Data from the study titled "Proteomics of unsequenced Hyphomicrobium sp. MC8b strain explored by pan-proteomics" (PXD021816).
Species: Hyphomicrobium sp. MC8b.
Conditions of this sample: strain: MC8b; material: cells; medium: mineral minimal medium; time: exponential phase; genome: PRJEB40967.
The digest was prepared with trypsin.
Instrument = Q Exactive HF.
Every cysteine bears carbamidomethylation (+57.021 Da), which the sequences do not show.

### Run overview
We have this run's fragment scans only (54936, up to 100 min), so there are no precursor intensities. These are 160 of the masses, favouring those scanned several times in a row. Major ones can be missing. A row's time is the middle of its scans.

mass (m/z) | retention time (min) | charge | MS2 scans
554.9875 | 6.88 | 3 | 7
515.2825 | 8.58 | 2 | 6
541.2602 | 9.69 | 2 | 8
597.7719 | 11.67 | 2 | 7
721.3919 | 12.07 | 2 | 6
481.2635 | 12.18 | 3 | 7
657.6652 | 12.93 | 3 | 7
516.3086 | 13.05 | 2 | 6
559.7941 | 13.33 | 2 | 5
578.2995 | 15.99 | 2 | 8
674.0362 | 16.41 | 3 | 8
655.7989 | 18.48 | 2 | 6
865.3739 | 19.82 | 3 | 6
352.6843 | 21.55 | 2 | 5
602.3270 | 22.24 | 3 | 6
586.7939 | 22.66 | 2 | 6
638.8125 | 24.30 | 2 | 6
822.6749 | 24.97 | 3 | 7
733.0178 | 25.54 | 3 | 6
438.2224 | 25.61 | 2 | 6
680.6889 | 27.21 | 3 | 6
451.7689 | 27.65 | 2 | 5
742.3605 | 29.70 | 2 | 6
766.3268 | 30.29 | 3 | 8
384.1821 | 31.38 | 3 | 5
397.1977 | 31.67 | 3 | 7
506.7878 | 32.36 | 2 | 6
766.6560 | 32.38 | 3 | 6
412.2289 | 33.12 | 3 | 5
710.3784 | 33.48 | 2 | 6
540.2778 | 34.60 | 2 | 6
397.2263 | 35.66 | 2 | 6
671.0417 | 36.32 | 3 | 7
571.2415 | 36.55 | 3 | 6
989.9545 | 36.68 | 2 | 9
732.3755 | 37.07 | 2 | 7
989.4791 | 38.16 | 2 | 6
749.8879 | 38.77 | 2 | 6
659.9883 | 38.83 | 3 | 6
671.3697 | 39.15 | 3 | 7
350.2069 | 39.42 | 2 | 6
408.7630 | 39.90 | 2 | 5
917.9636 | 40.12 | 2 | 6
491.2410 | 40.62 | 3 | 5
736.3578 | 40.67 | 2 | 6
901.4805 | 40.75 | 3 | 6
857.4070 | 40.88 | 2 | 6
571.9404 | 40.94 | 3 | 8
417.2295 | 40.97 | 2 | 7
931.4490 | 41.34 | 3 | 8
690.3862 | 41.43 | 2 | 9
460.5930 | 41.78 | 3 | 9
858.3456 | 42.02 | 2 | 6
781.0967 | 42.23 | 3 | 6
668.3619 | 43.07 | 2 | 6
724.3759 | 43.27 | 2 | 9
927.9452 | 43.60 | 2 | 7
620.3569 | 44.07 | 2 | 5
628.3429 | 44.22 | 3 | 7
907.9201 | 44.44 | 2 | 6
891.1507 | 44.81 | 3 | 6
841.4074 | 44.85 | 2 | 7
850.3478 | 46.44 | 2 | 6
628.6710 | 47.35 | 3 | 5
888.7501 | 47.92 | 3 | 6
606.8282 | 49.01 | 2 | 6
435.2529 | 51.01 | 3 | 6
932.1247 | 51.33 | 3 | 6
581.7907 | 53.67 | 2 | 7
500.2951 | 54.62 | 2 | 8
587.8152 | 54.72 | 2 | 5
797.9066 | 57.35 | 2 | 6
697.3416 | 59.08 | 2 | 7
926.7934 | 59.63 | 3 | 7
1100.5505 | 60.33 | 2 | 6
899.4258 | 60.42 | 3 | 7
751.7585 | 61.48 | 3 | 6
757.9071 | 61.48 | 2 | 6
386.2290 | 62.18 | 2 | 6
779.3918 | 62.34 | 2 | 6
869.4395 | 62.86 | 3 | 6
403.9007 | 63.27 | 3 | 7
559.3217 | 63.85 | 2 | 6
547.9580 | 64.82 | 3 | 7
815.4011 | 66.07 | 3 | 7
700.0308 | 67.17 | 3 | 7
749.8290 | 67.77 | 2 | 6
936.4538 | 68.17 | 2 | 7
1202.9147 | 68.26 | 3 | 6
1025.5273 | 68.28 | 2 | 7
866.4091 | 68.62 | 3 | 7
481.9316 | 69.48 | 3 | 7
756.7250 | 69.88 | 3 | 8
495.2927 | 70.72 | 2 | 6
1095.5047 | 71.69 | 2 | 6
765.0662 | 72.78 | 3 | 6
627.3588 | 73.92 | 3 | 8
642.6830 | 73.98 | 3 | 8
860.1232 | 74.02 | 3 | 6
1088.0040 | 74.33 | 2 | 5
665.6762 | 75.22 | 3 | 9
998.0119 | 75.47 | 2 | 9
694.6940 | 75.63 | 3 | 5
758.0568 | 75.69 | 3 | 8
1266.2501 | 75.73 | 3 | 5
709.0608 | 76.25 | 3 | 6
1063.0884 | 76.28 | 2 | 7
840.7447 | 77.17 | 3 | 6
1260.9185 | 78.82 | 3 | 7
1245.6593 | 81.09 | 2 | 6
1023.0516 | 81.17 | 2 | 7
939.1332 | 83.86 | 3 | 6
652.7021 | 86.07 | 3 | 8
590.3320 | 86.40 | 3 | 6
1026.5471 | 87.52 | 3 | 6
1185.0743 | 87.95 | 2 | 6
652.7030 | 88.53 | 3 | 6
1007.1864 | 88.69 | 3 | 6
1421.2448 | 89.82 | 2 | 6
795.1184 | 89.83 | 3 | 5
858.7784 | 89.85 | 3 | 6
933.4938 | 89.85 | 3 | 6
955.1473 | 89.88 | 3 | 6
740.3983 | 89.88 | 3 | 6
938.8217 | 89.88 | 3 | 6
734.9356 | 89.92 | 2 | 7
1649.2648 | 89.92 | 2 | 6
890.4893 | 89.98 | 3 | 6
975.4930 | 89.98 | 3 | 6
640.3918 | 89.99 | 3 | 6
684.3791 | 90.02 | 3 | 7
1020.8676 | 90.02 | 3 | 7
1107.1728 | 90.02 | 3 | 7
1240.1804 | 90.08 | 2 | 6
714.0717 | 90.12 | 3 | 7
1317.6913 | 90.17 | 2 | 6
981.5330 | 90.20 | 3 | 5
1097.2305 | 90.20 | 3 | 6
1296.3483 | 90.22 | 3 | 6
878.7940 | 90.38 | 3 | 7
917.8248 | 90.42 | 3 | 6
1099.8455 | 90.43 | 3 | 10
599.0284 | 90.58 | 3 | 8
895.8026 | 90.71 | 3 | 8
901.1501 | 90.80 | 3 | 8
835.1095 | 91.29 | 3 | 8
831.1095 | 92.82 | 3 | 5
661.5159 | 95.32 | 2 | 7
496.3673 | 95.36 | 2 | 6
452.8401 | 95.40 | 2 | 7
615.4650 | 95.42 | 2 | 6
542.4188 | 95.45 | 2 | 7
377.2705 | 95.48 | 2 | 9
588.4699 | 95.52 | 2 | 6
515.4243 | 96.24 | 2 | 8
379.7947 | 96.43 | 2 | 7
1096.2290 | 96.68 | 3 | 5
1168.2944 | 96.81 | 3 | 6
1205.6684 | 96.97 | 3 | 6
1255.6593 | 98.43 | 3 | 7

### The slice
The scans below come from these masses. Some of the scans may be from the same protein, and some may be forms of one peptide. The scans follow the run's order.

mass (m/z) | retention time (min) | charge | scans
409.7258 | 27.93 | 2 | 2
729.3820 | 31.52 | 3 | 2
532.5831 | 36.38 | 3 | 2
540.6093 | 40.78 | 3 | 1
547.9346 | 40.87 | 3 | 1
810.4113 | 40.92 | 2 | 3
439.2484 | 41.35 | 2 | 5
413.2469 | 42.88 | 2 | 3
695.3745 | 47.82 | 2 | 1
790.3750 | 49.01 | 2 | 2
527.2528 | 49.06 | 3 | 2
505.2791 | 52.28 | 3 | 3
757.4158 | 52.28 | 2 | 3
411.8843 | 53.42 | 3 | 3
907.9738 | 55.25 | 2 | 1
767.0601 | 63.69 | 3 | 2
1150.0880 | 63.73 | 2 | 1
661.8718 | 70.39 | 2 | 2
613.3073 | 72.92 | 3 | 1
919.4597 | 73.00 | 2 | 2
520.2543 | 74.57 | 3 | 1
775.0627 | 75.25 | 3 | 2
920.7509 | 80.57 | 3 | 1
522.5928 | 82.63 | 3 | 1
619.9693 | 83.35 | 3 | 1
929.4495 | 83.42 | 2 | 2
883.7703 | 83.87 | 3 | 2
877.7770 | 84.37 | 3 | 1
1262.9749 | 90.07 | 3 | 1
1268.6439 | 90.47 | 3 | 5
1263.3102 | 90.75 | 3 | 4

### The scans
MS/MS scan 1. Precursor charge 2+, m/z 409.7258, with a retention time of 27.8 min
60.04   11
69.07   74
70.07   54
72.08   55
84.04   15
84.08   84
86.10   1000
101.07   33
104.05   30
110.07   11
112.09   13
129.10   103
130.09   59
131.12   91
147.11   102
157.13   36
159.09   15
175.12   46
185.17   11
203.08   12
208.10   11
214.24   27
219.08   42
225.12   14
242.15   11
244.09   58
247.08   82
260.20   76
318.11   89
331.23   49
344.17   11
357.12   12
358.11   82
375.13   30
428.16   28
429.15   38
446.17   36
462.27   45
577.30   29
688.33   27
Best hit: IQDMALK
Certainty: 0.99
Identified fragments:
- 84.04: immonium Q-NH3
- 84.08: immonium K-NH3
- 86.10: immonium L/I
- 101.07: immonium Q
- 104.05: immonium M
- 129.10: y1-H2O
- 130.09: y1-NH3
- 147.11: y1
- 203.08: int. MA
- 219.08: int. DM-CO
- 225.12: b2-NH3
- 242.15: b2
- 244.09: int. QD
- 247.08: int. DM
- 260.20: y2
- 318.11: int. DMA
- 331.23: y3
- 344.17: y6-H2O 2+
- 375.13: int. QDM
- 446.17: int. QDMA
- 462.27: y4
- 577.30: y5
- 688.33: y6-NH3

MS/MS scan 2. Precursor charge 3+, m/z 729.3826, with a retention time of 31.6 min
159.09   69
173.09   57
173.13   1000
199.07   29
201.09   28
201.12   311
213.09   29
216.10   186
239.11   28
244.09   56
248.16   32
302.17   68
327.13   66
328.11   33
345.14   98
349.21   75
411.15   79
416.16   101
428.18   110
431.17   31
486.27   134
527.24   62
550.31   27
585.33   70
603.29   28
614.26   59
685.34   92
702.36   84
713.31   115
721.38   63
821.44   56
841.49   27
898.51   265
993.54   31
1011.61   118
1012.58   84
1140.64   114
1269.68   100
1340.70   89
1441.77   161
Best hit: TVTNETVTAEELGGAKVHTTK
Certainty: 0.99
Identified fragments:
- 173.09: int. TA
- 173.13: a2
- 201.09: int. AE
- 201.12: b2
- 216.10: int. TN
- 239.11: int. HT
- 244.09: int. NE
- 248.16: y2
- 302.17: b3
- 327.13: int. TNE-H2O
- 345.14: int. TNE
- 349.21: y3
- 431.17: int. TAEE
- 486.27: y4
- 527.24: b5-H2O
- 585.33: y5
- 721.38: y14 2+
- 821.44: y16 2+
- 841.49: y8
- 898.51: y9
- 1011.61: y10
- 1140.64: y11
- 1269.68: y12
- 1340.70: y13
- 1441.77: y14

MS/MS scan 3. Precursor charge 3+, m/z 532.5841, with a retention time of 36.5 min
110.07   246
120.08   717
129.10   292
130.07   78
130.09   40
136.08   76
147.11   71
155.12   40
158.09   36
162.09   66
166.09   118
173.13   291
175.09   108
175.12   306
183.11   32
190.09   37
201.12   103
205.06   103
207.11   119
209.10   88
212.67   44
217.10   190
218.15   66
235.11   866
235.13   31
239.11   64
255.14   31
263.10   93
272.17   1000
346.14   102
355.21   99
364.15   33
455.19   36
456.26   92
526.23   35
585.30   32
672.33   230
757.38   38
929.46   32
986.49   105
Best hit: DFTVM[+15.9949]GGSLSETHAK
Certainty: 0.99
Identified fragments:
- 110.07: immonium H
- 120.08: immonium F
- 129.10: y1-H2O
- 130.09: y1-NH3
- 147.11: y1
- 201.12: y2-NH3
- 205.06: int. M[+15.9949]G
- 209.10: int. HA
- 218.15: y2
- 235.11: a2
- 239.11: int. TH
- 263.10: b2
- 346.14: b3-H2O
- 355.21: y3
- 364.15: b3
- 455.19: int. SETH
- 456.26: y4
- 585.30: y5
- 672.33: y6
- 929.46: y9
- 986.49: y10

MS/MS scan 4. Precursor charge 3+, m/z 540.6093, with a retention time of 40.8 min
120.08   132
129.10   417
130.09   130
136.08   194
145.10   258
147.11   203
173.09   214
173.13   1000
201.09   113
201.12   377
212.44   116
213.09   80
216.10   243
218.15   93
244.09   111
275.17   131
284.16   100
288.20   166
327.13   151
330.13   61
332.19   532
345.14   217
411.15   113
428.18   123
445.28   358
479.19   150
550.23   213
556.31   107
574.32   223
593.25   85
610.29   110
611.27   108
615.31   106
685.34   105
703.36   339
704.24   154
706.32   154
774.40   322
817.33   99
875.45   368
Against scan 2, the neutral mass is about 566.32 Da lighter. Shared peaks include scan 2's b2. Shifted by that mass: scan 2's y8 to 275.17 (y3 here), y9 to 332.19 (y4 here), y10 to 445.28 (y5 here), y11 to 574.32 (y6 here), y12 to 703.36 (y7 here).
Best hit: TVTNETVTAEELGGAK
Certainty: 0.99
Identified fragments:
- 129.10: y1-H2O
- 130.09: y1-NH3
- 145.10: int. TA-CO
- 147.11: y1
- 173.09: int. TA
- 173.13: a2
- 201.09: int. AE
- 201.12: b2
- 216.10: int. TN
- 218.15: y2
- 244.09: int. NE
- 275.17: y3
- 284.16: b3-H2O
- 327.13: int. TNE-H2O
- 330.13: int. AEE
- 332.19: y4
- 345.14: int. TNE
- 445.28: y5
- 556.31: y6-H2O
- 574.32: y6
- 703.36: y7
- 774.40: y8
- 875.45: y9

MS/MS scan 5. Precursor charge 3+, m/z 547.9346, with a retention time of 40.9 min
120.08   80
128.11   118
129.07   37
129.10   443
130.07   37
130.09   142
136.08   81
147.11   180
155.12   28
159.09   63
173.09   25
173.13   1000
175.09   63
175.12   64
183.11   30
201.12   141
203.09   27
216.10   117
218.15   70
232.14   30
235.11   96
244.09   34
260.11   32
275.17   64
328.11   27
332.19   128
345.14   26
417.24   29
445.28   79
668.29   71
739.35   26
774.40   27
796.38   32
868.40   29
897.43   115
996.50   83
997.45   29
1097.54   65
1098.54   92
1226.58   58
Relative to scan 4, the neutral mass is about 21.98 Da heavier. The peaks in common include that scan's b2, y1, y2, y3, y4 and y5. Moved by the same mass: scan 4's y8 to 796.38, y9 to 897.43.
Best hit: TVTNETVTAEELGGAK + a sodium ion in place of a proton (+21.982 Da) (site open)
Certainty: 0.90
Identified fragments:
- 129.07: int. GA
- 129.10: y1-H2O
- 130.09: y1-NH3
- 147.11: y1
- 173.09: int. TA
- 173.13: a2
- 183.11: b2-H2O
- 201.12: b2
- 216.10: int. TN
- 218.15: y2
- 244.09: int. NE
- 275.17: y3
- 332.19: y4
- 345.14: int. TNE
- 445.28: y5
- 796.38: y8
- 897.43: y9
- 996.50: y10
- 1097.54: y11
- 1226.58: y12

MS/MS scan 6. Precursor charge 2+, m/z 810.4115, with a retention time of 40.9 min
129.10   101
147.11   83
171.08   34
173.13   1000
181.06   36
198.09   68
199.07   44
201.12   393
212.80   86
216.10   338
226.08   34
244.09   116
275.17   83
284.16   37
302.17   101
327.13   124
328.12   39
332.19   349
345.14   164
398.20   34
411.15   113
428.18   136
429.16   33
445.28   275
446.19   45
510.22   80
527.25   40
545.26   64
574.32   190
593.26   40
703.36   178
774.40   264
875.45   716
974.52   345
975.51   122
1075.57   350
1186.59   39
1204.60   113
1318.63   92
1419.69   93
The same neutral mass as scan 4, in a different charge state and at about the same time. The peaks in common include scan 4's y1, y3, y4, y5, y6, y7, y8 and y9.
Best hit: TVTNETVTAEELGGAK
Certainty: 0.99
Identified fragments:
- 129.10: y1-H2O
- 147.11: y1
- 173.13: a2
- 198.09: int. TN-H2O
- 201.12: b2
- 216.10: int. TN
- 226.08: int. NE-H2O
- 244.09: int. NE
- 275.17: y3
- 284.16: b3-H2O
- 302.17: b3
- 327.13: int. TNE-H2O
- 332.19: y4
- 345.14: int. TNE
- 398.20: b4-H2O
- 445.28: y5
- 446.19: int. TNET
- 527.25: b5-H2O
- 545.26: b5
- 574.32: y6
- 703.36: y7
- 774.40: y8
- 875.45: y9
- 974.52: y10
- 1075.57: y11
- 1186.59: y12-H2O
- 1204.60: y12
- 1318.63: y13
- 1419.69: y14

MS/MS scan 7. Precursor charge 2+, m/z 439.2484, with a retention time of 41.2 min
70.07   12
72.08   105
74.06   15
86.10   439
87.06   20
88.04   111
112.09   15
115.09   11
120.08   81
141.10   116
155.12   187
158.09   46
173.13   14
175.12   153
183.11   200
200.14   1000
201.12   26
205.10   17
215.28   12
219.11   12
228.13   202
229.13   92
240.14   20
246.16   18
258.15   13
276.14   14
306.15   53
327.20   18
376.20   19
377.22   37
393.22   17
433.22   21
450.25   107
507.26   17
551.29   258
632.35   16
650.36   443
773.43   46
Best hit: NIVTGFAR
Certainty: 0.99
Identified fragments:
- 72.08: immonium V
- 74.06: immonium T
- 86.10: immonium L/I
- 87.06: a1
- 112.09: immonium R-NH3
- 120.08: immonium F
- 158.09: y1-NH3
- 173.13: int. VT-CO
- 175.12: y1
- 183.11: int. VT-H2O
- 200.14: a2
- 201.12: int. VT
- 205.10: int. GF
- 219.11: int. FA
- 228.13: b2
- 229.13: y2-NH3
- 240.14: int. VTG-H2O
- 246.16: y2
- 258.15: int. VTG
- 276.14: int. GFA
- 306.15: int. TGF
- 327.20: b3
- 376.20: y3-NH3
- 393.22: y3
- 433.22: y4-NH3
- 450.25: y4
- 551.29: y5
- 650.36: y6

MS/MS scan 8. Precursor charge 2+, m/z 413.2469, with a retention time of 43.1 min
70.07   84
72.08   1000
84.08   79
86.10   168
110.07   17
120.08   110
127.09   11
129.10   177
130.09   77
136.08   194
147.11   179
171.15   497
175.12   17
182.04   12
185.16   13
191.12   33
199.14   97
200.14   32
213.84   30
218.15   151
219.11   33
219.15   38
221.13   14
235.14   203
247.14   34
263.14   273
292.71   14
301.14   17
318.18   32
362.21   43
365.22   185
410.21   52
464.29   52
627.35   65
Best hit: VVYVFAK
Certainty: 0.99
Identified fragments:
- 72.08: immonium V
- 84.08: immonium K-NH3
- 120.08: immonium F
- 129.10: y1-H2O
- 130.09: y1-NH3
- 136.08: immonium Y
- 147.11: y1
- 171.15: a2
- 191.12: int. FA-CO
- 199.14: b2
- 200.14: y2-H2O
- 218.15: y2
- 219.11: int. FA
- 219.15: int. VF-CO
- 235.14: int. VY-CO
- 247.14: int. VF
- 263.14: int. VY
- 318.18: int. VFA
- 362.21: b3
- 365.22: y3
- 410.21: int. YVF
- 464.29: y4
- 627.35: y5

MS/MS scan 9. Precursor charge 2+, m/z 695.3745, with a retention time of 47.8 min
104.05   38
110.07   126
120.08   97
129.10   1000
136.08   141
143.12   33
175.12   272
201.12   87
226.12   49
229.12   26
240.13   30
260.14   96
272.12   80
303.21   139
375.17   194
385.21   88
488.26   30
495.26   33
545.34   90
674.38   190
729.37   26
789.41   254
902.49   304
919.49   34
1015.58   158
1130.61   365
Best hit: MKDIIDELEKR
Certainty: 0.99
Identified fragments:
- 104.05: immonium M
- 175.12: y1
- 201.12: int. DI-CO
- 229.12: int. DI
- 260.14: b2
- 303.21: y2
- 375.17: b3
- 488.26: b4
- 545.34: y4
- 674.38: y5
- 789.41: y6
- 902.49: y7
- 1015.58: y8
- 1130.61: y9

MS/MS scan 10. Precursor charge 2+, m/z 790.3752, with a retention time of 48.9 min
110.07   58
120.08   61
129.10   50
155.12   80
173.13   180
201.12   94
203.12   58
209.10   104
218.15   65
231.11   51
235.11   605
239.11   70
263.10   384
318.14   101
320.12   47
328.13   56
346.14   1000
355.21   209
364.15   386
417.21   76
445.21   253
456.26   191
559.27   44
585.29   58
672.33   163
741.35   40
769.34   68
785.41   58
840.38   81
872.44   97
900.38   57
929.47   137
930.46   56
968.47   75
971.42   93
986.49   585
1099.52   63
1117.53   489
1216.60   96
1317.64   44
Against scan 3, the neutral mass is about 15.99 Da lighter. Recurring here: scan 3's b3, y2, y3, y4, y5, y6, y9 and y10.
Best hit: DFTVMGGSLSETHAK
Certainty: 0.99
Identified fragments:
- 110.07: immonium H
- 120.08: immonium F
- 129.10: y1-H2O
- 201.12: y2-NH3
- 209.10: int. HA
- 218.15: y2
- 235.11: a2
- 239.11: int. TH
- 263.10: b2
- 346.14: b3-H2O
- 355.21: y3
- 364.15: b3
- 445.21: b4-H2O
- 456.26: y4
- 559.27: y11 2+
- 585.29: y5
- 672.33: y6
- 929.47: y9
- 968.47: y10-H2O
- 986.49: y10
- 1099.52: y11-H2O
- 1117.53: y11
- 1216.60: y12
- 1317.64: y13

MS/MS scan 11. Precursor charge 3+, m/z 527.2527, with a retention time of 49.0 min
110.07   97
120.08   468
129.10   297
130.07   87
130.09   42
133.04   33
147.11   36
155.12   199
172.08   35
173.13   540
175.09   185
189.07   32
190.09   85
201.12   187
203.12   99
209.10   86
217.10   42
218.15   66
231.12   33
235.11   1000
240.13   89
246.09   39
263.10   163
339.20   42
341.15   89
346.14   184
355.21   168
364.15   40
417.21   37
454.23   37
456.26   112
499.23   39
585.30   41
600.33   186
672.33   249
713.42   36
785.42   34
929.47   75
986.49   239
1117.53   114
Same neutral mass as scan 10, in a different charge state and at about the same time. The peaks in common include that scan's y2, y3, y4, y5, y6, y9, y10 and y11.
Best hit: DFTVMGGSLSETHAK
Certainty: 0.99
Identified fragments:
- 110.07: immonium H
- 120.08: immonium F
- 129.10: y1-H2O
- 130.09: y1-NH3
- 147.11: y1
- 189.07: int. MG
- 201.12: y2-NH3
- 203.12: int. VM-CO
- 209.10: int. HA
- 218.15: y2
- 231.12: int. VM
- 235.11: a2
- 246.09: int. MGG
- 263.10: b2
- 346.14: b3-H2O
- 355.21: y3
- 364.15: b3
- 456.26: y4
- 585.30: y5
- 672.33: y6
- 785.42: y7
- 929.47: y9
- 986.49: y10
- 1117.53: y11

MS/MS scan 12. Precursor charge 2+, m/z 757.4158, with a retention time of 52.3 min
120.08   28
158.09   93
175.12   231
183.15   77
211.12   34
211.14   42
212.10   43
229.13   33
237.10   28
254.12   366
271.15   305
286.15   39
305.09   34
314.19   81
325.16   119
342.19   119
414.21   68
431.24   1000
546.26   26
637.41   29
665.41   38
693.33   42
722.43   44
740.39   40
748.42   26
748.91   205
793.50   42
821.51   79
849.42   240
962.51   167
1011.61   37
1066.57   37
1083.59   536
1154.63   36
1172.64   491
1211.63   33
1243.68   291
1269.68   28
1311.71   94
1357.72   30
Best hit: unidentified

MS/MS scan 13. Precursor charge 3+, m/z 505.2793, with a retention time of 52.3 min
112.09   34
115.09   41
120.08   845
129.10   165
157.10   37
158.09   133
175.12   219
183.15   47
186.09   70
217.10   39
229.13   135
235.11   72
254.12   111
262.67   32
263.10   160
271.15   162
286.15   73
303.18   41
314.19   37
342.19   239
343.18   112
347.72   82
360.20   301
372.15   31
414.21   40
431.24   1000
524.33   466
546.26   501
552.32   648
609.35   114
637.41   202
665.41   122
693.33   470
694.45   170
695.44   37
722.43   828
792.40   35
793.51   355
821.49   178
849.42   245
Best hit: no reliable match

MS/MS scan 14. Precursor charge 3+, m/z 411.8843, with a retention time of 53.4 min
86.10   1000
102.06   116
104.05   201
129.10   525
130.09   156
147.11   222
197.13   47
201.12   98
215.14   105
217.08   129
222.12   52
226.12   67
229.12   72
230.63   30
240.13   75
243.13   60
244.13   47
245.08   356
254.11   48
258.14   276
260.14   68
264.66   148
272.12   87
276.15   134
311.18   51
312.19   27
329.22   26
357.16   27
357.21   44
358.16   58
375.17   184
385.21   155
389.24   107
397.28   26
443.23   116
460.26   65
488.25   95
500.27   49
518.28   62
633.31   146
Against scan 9, this peptide measures about 156.10 Da lighter. Recurring here: scan 9's b2, b3 and b4. Shifted by that mass: scan 9's y2 to 147.11 (y1 here), y4 to 389.24 (y3 here), y5 to 518.28 (y4 here), y6 to 633.31 (y5 here).
Best hit: MKDIIDELEK
Certainty: 0.99
Identified fragments:
- 86.10: immonium L/I
- 102.06: immonium E
- 104.05: immonium M
- 129.10: y1-H2O
- 130.09: y1-NH3
- 147.11: y1
- 201.12: int. DI-CO
- 215.14: int. EL-CO
- 217.08: int. DE-CO
- 229.12: int. DI
- 243.13: int. EL
- 244.13: int. KD
- 245.08: int. DE
- 258.14: y2-H2O
- 260.14: b2
- 276.15: y2
- 357.16: b3-H2O
- 357.21: int. KDI
- 358.16: int. IDE
- 375.17: b3
- 389.24: y3
- 460.26: a4
- 488.25: b4
- 500.27: y4-H2O
- 518.28: y4
- 633.31: y5

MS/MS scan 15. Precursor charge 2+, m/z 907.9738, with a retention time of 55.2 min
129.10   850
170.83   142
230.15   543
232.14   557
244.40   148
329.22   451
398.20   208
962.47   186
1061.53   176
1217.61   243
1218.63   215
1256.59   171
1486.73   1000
Best hit: TKVPGDGVVTGWGTIN[+0.9840]GR
Certainty: 0.90
Identified fragments:
- 230.15: b2
- 232.14: y2
- 329.22: b3
- 962.47: y9
- 1061.53: y10
- 1217.61: y12
- 1486.73: y15

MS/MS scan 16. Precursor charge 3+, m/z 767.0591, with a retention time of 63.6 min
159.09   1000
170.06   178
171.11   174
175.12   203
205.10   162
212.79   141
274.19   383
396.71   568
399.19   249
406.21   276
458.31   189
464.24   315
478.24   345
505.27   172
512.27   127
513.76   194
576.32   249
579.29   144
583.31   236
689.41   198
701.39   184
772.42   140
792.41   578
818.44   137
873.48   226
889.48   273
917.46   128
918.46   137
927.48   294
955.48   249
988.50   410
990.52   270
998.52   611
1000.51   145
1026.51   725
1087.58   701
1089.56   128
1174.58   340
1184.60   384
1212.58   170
Best hit: HIRGDVNYAWPTAEIAVMGAK
Certainty: 0.99
Identified fragments:
- 159.09: immonium W
- 171.11: int. AV
- 396.71: b7 2+
- 399.19: int. PTAE
- 406.21: y4
- 478.24: b8 2+
- 505.27: y5
- 512.27: int. PTAEI
- 513.76: b9 2+
- 576.32: y6
- 579.29: b5
- 583.31: int. PTAEIA
- 689.41: y7
- 792.41: b7
- 818.44: y8
- 889.48: y9
- 918.46: y17 2+
- 927.48: a8
- 955.48: b8
- 990.52: y10
- 998.52: a9
- 1026.51: b9
- 1087.58: y11
- 1184.60: a10
- 1212.58: b10

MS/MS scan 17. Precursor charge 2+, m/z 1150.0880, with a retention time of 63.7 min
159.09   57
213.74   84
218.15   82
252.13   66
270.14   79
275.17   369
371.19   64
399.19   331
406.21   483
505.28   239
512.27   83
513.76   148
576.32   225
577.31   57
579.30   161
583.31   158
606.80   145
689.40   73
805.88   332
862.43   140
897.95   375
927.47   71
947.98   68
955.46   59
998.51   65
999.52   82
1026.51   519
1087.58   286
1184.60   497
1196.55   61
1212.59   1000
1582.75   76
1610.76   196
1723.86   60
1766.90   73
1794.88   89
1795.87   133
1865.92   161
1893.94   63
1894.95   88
The same neutral mass as scan 16, in a different charge state and at about the same time. Recurring here: scan 16's b8, b9, b10, y4, y5, y6, y7 and y11.
Best hit: HIRGDVNYAWPTAEIAVMGAK
Certainty: 0.99
Identified fragments:
- 159.09: immonium W
- 218.15: y2
- 252.13: int. PTA-H2O
- 270.14: int. PTA
- 275.17: y3
- 399.19: int. PTAE
- 406.21: y4
- 505.28: y5
- 512.27: int. PTAEI
- 576.32: y6
- 579.30: b5
- 583.31: int. PTAEIA
- 606.80: b10 2+
- 689.40: y7
- 805.88: b14 2+
- 862.43: b15 2+
- 897.95: b16 2+
- 955.46: b8
- 1026.51: b9
- 1087.58: y11
- 1184.60: a10
- 1212.59: b10
- 1610.76: b14
- 1723.86: b15
- 1766.90: a16
- 1794.88: b16
- 1795.87: b16 isotope
- 1893.94: b17
- 1894.95: b17 isotope

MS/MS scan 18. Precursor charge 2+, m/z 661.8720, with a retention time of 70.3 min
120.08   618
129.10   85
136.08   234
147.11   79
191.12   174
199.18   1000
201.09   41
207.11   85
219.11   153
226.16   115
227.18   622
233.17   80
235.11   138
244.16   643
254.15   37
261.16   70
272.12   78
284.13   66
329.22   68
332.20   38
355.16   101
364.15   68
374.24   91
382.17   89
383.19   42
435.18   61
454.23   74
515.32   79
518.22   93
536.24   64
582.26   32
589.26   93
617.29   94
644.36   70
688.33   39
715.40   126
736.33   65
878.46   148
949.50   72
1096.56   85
Best hit: LLFAYAEATVPK
Certainty: 0.99
Identified fragments:
- 120.08: immonium F
- 129.10: y1-H2O
- 136.08: immonium Y
- 147.11: y1
- 191.12: int. FA-CO
- 199.18: a2
- 201.09: int. AE
- 207.11: int. AY-CO
- 219.11: int. FA
- 226.16: y2-H2O
- 227.18: b2
- 233.17: int. LF-CO
- 235.11: int. AY
- 244.16: y2
- 261.16: int. LF
- 272.12: int. AEA
- 332.20: int. LFA
- 364.15: int. YAE
- 374.24: b3
- 382.17: int. FAY
- 435.18: int. AYAE
- 515.32: y5
- 644.36: y6
- 715.40: y7
- 878.46: y8
- 949.50: y9
- 1096.56: y10

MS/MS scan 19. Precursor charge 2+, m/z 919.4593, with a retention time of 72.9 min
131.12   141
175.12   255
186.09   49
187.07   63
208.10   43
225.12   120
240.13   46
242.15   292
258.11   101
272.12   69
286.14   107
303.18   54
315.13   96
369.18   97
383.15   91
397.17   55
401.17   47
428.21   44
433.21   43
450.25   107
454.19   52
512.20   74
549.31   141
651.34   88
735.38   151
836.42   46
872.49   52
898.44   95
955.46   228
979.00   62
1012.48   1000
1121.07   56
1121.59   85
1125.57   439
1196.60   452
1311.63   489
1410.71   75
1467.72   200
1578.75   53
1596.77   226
Best hit: IQEGVDALGGYGEVFQR
Certainty: 0.99
Identified fragments:
- 175.12: y1
- 187.07: int. EG
- 225.12: b2-NH3
- 242.15: b2
- 258.11: int. QE
- 272.12: int. GVD
- 286.14: int. EGV
- 303.18: y2
- 315.13: int. QEG
- 401.17: int. EGVD
- 428.21: b4
- 433.21: y3-NH3
- 450.25: y3
- 549.31: y4
- 735.38: y6
- 898.44: y7
- 955.46: y8
- 1012.48: y9
- 1125.57: y10
- 1196.60: y11
- 1311.63: y12
- 1410.71: y13
- 1467.72: y14
- 1578.75: y15-H2O
- 1596.77: y15

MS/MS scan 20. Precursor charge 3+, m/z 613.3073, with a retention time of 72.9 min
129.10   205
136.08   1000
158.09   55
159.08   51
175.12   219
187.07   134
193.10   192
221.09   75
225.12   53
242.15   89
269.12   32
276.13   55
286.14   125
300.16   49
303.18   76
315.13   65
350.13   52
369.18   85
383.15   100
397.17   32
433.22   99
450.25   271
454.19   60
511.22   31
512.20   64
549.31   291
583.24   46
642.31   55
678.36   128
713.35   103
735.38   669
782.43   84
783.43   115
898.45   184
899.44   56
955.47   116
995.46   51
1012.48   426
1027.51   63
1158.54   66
Same neutral mass as scan 19, at another charge and at about the same time. Recurring here: scan 19's y1, y2, y3, y4, y6, y7, y8 and y9.
Best hit: IQEGVDALGGYGEVFQR
Certainty: 0.99
Identified fragments:
- 136.08: immonium Y
- 158.09: y1-NH3
- 159.08: int. EG-CO
- 175.12: y1
- 187.07: int. EG
- 193.10: int. GY-CO
- 221.09: int. GY
- 225.12: b2-NH3
- 242.15: b2
- 276.13: int. FQ
- 300.16: int. DAL
- 303.18: y2
- 315.13: int. QEG
- 350.13: int. YGE
- 433.22: y3-NH3
- 450.25: y3
- 549.31: y4
- 642.31: b6
- 678.36: y5
- 713.35: b7
- 735.38: y6
- 898.45: y7
- 955.47: y8
- 995.46: y9-NH3
- 1012.48: y9

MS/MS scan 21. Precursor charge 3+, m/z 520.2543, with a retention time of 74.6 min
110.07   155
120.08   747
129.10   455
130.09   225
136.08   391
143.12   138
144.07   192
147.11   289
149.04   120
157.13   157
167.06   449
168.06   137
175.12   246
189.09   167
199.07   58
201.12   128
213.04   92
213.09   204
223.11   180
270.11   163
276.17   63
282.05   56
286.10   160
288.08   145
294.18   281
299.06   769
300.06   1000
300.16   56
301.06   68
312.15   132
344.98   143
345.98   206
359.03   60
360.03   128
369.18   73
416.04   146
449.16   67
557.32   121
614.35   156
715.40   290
Best hit: DTSYMFVTGPDVVK
Certainty: 0.90
Identified fragments:
- 120.08: immonium F
- 129.10: y1-H2O
- 130.09: y1-NH3
- 136.08: immonium Y
- 147.11: y1
- 189.09: a2
- 199.07: b2-H2O
- 270.11: int. GPD
- 286.10: b3-H2O
- 312.15: int. PDV
- 369.18: int. GPDV
- 449.16: b4-H2O
- 557.32: y5
- 614.35: y6
- 715.40: y7

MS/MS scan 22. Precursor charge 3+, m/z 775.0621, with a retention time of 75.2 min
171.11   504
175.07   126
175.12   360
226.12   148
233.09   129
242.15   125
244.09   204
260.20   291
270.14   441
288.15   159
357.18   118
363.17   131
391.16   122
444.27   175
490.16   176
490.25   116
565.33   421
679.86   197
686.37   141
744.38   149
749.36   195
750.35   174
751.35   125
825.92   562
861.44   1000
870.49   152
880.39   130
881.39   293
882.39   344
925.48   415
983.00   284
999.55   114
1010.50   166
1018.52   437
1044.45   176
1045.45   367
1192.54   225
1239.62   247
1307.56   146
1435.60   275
Best hit: SSIADKAYENDLEALLQMRR
Certainty: 0.99
Identified fragments:
- 175.07: b2
- 175.12: y1
- 242.15: int. LQ
- 244.09: int. EN
- 270.14: b3-H2O
- 288.15: b3
- 444.27: y7 2+
- 565.33: y9 2+
- 679.86: y11 2+
- 686.37: y5-NH3
- 744.38: y12 2+
- 825.92: y13 2+
- 861.44: y14 2+
- 870.49: y7-NH3
- 925.48: y15 2+
- 983.00: y16 2+
- 999.55: y8-NH3
- 1018.52: y17 2+

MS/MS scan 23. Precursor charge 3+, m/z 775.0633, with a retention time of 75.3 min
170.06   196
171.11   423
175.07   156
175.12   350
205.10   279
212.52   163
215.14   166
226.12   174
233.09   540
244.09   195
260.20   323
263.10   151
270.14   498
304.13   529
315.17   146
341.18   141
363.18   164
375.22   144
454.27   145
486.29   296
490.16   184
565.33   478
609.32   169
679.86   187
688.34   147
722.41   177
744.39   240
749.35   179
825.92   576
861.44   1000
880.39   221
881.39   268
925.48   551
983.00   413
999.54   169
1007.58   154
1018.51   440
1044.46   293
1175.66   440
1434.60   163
Same precursor as scan 22 and at about the same time. The peaks in common include scan 22's y9 2+, y11 2+, y12 2+, y13 2+, y14 2+, y15 2+, y16 2+ and y17 2+.
Best hit: SSIADKAYENDLEALLQMRR
Certainty: 0.99
Identified fragments:
- 175.07: b2
- 175.12: y1
- 244.09: int. EN
- 270.14: b3-H2O
- 315.17: int. ADK
- 341.18: b4-H2O
- 565.33: y9 2+
- 679.86: y11 2+
- 744.39: y12 2+
- 825.92: y13 2+
- 861.44: y14 2+
- 925.48: y15 2+
- 983.00: y16 2+
- 999.54: y8-NH3
- 1018.51: y17 2+

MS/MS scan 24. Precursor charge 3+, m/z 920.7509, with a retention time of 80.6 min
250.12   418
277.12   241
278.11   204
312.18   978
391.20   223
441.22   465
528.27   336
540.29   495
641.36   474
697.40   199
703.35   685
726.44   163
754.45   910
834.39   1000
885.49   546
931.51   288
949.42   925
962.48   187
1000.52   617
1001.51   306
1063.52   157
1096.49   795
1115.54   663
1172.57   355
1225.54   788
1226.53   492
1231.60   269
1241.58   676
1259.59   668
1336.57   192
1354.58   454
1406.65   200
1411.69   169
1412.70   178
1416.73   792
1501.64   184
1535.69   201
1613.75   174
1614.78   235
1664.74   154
Best hit: ERIELLMDEGSFEEFDMFVEHR at M+2
Certainty: 0.90
Identified fragments:
- 312.18: y2
- 441.22: y3
- 528.27: b4
- 540.29: y4
- 641.36: b5
- 754.45: b6
- 885.49: b7
- 1000.52: b8

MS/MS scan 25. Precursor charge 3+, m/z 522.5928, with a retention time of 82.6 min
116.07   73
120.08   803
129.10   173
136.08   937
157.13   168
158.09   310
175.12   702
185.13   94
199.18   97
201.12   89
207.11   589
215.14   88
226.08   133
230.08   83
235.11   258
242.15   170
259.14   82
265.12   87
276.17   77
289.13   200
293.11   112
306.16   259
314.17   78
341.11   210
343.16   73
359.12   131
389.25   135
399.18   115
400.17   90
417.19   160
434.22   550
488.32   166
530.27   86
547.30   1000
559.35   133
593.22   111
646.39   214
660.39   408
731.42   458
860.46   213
Best hit: AYENDLEALLQMR
Certainty: 0.99
Identified fragments:
- 136.08: immonium Y
- 157.13: int. AL-CO
- 158.09: y1-NH3
- 175.12: y1
- 185.13: int. AL
- 207.11: a2
- 230.08: int. ND
- 235.11: b2
- 242.15: int. LQ
- 265.12: int. YE-CO
- 289.13: y2-NH3
- 293.11: int. YE
- 306.16: y2
- 314.17: int. LEA
- 341.11: int. END-H2O
- 343.16: int. NDL
- 359.12: int. END
- 417.19: y3-NH3
- 434.22: y3
- 530.27: y4-NH3
- 547.30: y4
- 593.22: b5
- 660.39: y5
- 731.42: y6
- 860.46: y7

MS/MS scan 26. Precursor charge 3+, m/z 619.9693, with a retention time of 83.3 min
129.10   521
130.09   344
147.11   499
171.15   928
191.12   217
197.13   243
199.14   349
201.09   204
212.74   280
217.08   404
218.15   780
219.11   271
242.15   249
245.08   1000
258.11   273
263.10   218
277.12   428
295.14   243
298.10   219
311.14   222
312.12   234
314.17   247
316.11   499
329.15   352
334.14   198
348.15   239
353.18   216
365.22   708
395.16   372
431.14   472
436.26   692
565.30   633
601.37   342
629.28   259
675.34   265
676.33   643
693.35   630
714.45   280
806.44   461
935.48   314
Best hit: VVDEADFFEIQEAFAK
Certainty: 0.99
Identified fragments:
- 129.10: y1-H2O
- 130.09: y1-NH3
- 147.11: y1
- 171.15: a2
- 191.12: int. AF-CO
- 199.14: b2
- 201.09: int. EA
- 217.08: int. DE-CO
- 218.15: y2
- 219.11: int. AF
- 242.15: int. IQ
- 245.08: int. DE
- 258.11: int. QE
- 263.10: int. DF
- 277.12: int. FE
- 295.14: int. FF
- 298.10: int. DEA-H2O
- 311.14: int. QEA-H2O
- 314.17: b3
- 316.11: int. DEA
- 329.15: int. QEA
- 334.14: int. ADF
- 348.15: int. EAF
- 365.22: y3
- 431.14: int. DEAD
- 436.26: y4
- 565.30: y5
- 629.28: b6
- 675.34: y6-H2O
- 676.33: y6-NH3
- 693.35: y6
- 806.44: y7
- 935.48: y8

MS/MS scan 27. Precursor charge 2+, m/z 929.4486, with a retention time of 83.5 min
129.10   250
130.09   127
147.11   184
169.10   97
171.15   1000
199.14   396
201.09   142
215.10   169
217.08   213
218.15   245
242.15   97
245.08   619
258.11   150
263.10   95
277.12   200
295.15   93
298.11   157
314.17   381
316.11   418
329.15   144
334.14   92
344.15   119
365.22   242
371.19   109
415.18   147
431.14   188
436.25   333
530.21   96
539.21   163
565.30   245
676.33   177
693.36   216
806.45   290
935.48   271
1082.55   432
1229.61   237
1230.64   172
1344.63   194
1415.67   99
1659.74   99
Same neutral mass as scan 26, at another charge and at about the same time. The peaks in common include that scan's y1, y2, y3, y4, y5, y6, y7 and y8.
Best hit: VVDEADFFEIQEAFAK
Certainty: 0.99
Identified fragments:
- 129.10: y1-H2O
- 130.09: y1-NH3
- 147.11: y1
- 171.15: a2
- 199.14: b2
- 201.09: int. EA
- 215.10: int. VD
- 217.08: int. DE-CO
- 218.15: y2
- 242.15: int. IQ
- 245.08: int. DE
- 258.11: int. QE
- 263.10: int. DF
- 277.12: int. FE
- 295.15: int. FF
- 298.11: int. DEA-H2O
- 314.17: b3
- 316.11: int. DEA
- 329.15: int. QEA
- 334.14: int. ADF
- 344.15: int. VDE
- 365.22: y3
- 371.19: int. EIQ
- 415.18: int. VDEA
- 431.14: int. DEAD
- 436.25: y4
- 539.21: int. DFFE
- 565.30: y5
- 676.33: y6-NH3
- 693.36: y6
- 806.45: y7
- 935.48: y8
- 1082.55: y9
- 1229.61: y10
- 1344.63: y11
- 1415.67: y12
- 1659.74: y14

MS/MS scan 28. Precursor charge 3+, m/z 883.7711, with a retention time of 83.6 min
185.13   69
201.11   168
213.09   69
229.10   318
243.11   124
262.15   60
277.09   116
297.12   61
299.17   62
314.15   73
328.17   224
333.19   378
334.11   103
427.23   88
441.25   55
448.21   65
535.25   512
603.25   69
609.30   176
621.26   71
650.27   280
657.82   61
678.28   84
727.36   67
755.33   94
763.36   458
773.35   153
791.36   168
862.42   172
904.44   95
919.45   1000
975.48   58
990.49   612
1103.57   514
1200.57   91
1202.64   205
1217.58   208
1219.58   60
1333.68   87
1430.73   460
Best hit: M[+15.9949]EGSTVGIVANQPM[+15.9949]VLAGVLDSDASR
Certainty: 0.98
Identified fragments:
- 185.13: int. LA
- 213.09: b2-CH4SO
- 243.11: int. NQ
- 262.15: y2
- 277.09: b2
- 314.15: int. ANQ
- 333.19: y3
- 334.11: b3
- 448.21: y4
- 535.25: y5
- 603.25: b6-H2O
- 621.26: b6
- 650.27: y6
- 678.28: b7
- 727.36: b8-CH4SO
- 763.36: y7
- 773.35: b8-H2O
- 791.36: b8
- 862.42: y8
- 919.45: y9
- 990.49: y10
- 1103.57: y11
- 1202.64: y12

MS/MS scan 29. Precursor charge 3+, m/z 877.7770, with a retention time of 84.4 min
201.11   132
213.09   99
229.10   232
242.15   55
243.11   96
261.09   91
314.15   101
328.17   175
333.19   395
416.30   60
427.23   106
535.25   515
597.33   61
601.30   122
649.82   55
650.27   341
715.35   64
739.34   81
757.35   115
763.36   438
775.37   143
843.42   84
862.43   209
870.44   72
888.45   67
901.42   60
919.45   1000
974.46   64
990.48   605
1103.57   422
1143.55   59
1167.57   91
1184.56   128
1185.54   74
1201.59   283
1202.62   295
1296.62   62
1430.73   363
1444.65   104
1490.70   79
Best hit: no reliable match

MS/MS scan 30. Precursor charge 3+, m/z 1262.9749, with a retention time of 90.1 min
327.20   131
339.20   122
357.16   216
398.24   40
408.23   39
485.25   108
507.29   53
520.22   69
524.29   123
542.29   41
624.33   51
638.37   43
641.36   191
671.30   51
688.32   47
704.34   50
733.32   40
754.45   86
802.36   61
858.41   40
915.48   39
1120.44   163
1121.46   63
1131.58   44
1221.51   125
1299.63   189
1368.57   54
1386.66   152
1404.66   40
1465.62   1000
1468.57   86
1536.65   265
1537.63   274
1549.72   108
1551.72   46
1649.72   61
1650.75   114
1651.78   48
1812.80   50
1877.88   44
Best hit: NVLASGVIPQISVIMGPCAGGDVYSPAMTDFIFMVK at M+2
Certainty: 0.90
Identified fragments:
- 327.20: b3
- 339.20: int. IPQ
- 398.24: b4
- 408.23: int. FIF
- 524.29: y4
- 542.29: b6
- 624.33: b7-NH3
- 641.36: b7
- 754.45: b8
- 1131.58: y9
- 1299.63: y11
- 1386.66: y12
- 1549.72: y13
- 1877.88: y17

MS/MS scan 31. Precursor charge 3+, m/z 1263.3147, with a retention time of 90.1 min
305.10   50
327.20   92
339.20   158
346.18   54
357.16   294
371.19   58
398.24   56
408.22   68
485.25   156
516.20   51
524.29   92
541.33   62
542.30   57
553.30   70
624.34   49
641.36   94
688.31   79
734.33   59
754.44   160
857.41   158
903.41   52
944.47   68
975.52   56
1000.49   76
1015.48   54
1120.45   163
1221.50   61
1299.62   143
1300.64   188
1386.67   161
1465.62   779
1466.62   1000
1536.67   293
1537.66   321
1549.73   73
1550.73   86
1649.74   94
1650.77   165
Best hit: NVLASGVIPQISVIMGPCAGGDVYSPAMTDFIFMVK at M+3
Certainty: 0.85
Close rivals: another sequence or form (0.15)
Identified fragments:
- 327.20: b3
- 398.24: b4
- 524.29: y4
- 542.30: b6
- 624.34: b7-NH3
- 641.36: b7
- 754.44: b8
- 1299.62: y11
- 1386.67: y12
- 1549.73: y13
- 1550.73: y13 isotope

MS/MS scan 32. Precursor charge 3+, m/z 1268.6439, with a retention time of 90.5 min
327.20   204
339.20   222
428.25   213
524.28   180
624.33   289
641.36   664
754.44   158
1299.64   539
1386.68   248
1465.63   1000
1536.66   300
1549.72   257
Best hit: NVLASGVIPQISVIM[+15.9949]GPCAGGDVYSPAMTDFIFMVK at M+3
Certainty: 0.45
Close rivals: NVLASGVIP[+15.9949]QISVIMGPCAGGDVYSPAMTDFIFMVK at M+3 (0.05); NVLASGVIPQISVIMGP[+15.9949]CAGGDVYSPAMTDFIFMVK at M+3 (0.05); another sequence or form (0.45)
The fragments leave the site open.
Identified fragments, assuming the first:
- 327.20: b3
- 339.20: int. IPQ
- 428.25: int. QISV
- 524.28: y4
- 624.33: b7-NH3
- 641.36: b7
- 754.44: b8
- 1299.64: y11
- 1386.68: y12
- 1549.72: y13

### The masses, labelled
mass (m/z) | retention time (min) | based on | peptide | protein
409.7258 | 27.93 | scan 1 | IQDMALK | Propionyl-CoA carboxylase beta chain (A0A1I7NCN1)
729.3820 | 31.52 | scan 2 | TVTNETVTAEELGGAKVHTTK | a variant or close relative of Propionyl-CoA carboxylase beta chain (A0A1I7NCN1)
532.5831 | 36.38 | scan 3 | DFTVM[+15.9949]GGSLSETHAK | Propionyl-CoA carboxylase beta chain (A0A1I7NCN1)
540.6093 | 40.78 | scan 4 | TVTNETVTAEELGGAK | a variant or close relative of Propionyl-CoA carboxylase beta chain (A0A1I7NCN1)
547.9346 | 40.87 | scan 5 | TVTNETVTAEELGGAK + a sodium ion in place of a proton (+21.982 Da) (site open) | a variant or close relative of Propionyl-CoA carboxylase beta chain (A0A1I7NCN1)
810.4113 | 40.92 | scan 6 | TVTNETVTAEELGGAK | a variant or close relative of Propionyl-CoA carboxylase beta chain (A0A1I7NCN1)
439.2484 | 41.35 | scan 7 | NIVTGFAR | Propionyl-CoA carboxylase beta chain (A0A1I7NCN1)
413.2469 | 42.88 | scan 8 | VVYVFAK | Propionyl-CoA carboxylase beta chain (A0A1I7NCN1)
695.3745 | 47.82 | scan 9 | MKDIIDELEKR | Propionyl-CoA carboxylase beta chain (A0A1I7NCN1)
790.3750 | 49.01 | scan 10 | DFTVMGGSLSETHAK | Propionyl-CoA carboxylase beta chain (A0A1I7NCN1)
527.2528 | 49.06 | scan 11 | DFTVMGGSLSETHAK | Propionyl-CoA carboxylase beta chain (A0A1I7NCN1)
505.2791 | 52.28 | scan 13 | unknown | -
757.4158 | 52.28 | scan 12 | unknown | -
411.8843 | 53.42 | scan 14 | MKDIIDELEK | Propionyl-CoA carboxylase beta chain (A0A1I7NCN1)
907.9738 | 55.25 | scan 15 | TKVPGDGVVTGWGTIN[+0.9840]GR | Propionyl-CoA carboxylase beta chain (A0A1I7NCN1)
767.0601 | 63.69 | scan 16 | HIRGDVNYAWPTAEIAVMGAK | Propionyl-CoA carboxylase beta chain (A0A1I7NCN1)
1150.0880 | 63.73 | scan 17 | HIRGDVNYAWPTAEIAVMGAK | Propionyl-CoA carboxylase beta chain (A0A1I7NCN1)
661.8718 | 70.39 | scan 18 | LLFAYAEATVPK | a variant or close relative of Propionyl-CoA carboxylase beta chain (A0A1I7NCN1)
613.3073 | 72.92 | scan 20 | IQEGVDALGGYGEVFQR | Propionyl-CoA carboxylase beta chain (A0A1I7NCN1)
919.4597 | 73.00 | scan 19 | IQEGVDALGGYGEVFQR | Propionyl-CoA carboxylase beta chain (A0A1I7NCN1)
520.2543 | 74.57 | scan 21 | DTSYMFVTGPDVVK | Propionyl-CoA carboxylase beta chain (A0A1I7NCN1)
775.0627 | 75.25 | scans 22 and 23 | SSIADKAYENDLEALLQMRR | Propionyl-CoA carboxylase beta chain (A0A1I7NCN1)
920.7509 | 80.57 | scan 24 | ERIELLMDEGSFEEFDMFVEHR at M+2 | a variant or close relative of Propionyl-CoA carboxylase beta chain (A0A1I7NCN1)
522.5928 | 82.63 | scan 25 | AYENDLEALLQMR | Propionyl-CoA carboxylase beta chain (A0A1I7NCN1)
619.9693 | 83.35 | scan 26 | VVDEADFFEIQEAFAK | Propionyl-CoA carboxylase beta chain (A0A1I7NCN1)
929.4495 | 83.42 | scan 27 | VVDEADFFEIQEAFAK | Propionyl-CoA carboxylase beta chain (A0A1I7NCN1)
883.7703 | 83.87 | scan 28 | M[+15.9949]EGSTVGIVANQPM[+15.9949]VLAGVLDSDASR | Propionyl-CoA carboxylase beta chain (A0A1I7NCN1)
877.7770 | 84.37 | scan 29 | unknown | -
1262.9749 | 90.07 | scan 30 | NVLASGVIPQISVIMGPCAGGDVYSPAMTDFIFMVK at M+2 | Propionyl-CoA carboxylase beta chain (A0A1I7NCN1)
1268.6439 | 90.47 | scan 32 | NVLASGVIPQISVIM[+15.9949]GPCAGGDVYSPAMTDFIFMVK at M+3 (only a guess) | Propionyl-CoA carboxylase beta chain (A0A1I7NCN1), if the peptide is right
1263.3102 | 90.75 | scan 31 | NVLASGVIPQISVIMGPCAGGDVYSPAMTDFIFMVK at M+3 | Propionyl-CoA carboxylase beta chain (A0A1I7NCN1)

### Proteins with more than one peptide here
- Scans 1, 2, 3, 4, 5, 6, 7, 8, 9, 10, 11, 14, 15, 16, 17, 18, 19, 20, 21, 22, 23, 24, 25, 26, 27, 28, 30 and 31: 19 peptides of Propionyl-CoA carboxylase beta chain (SAMN04488557_1583, A0A1I7NCN1, Hyphomicrobium facile) or of its close relatives. Scan 32 may belong here too.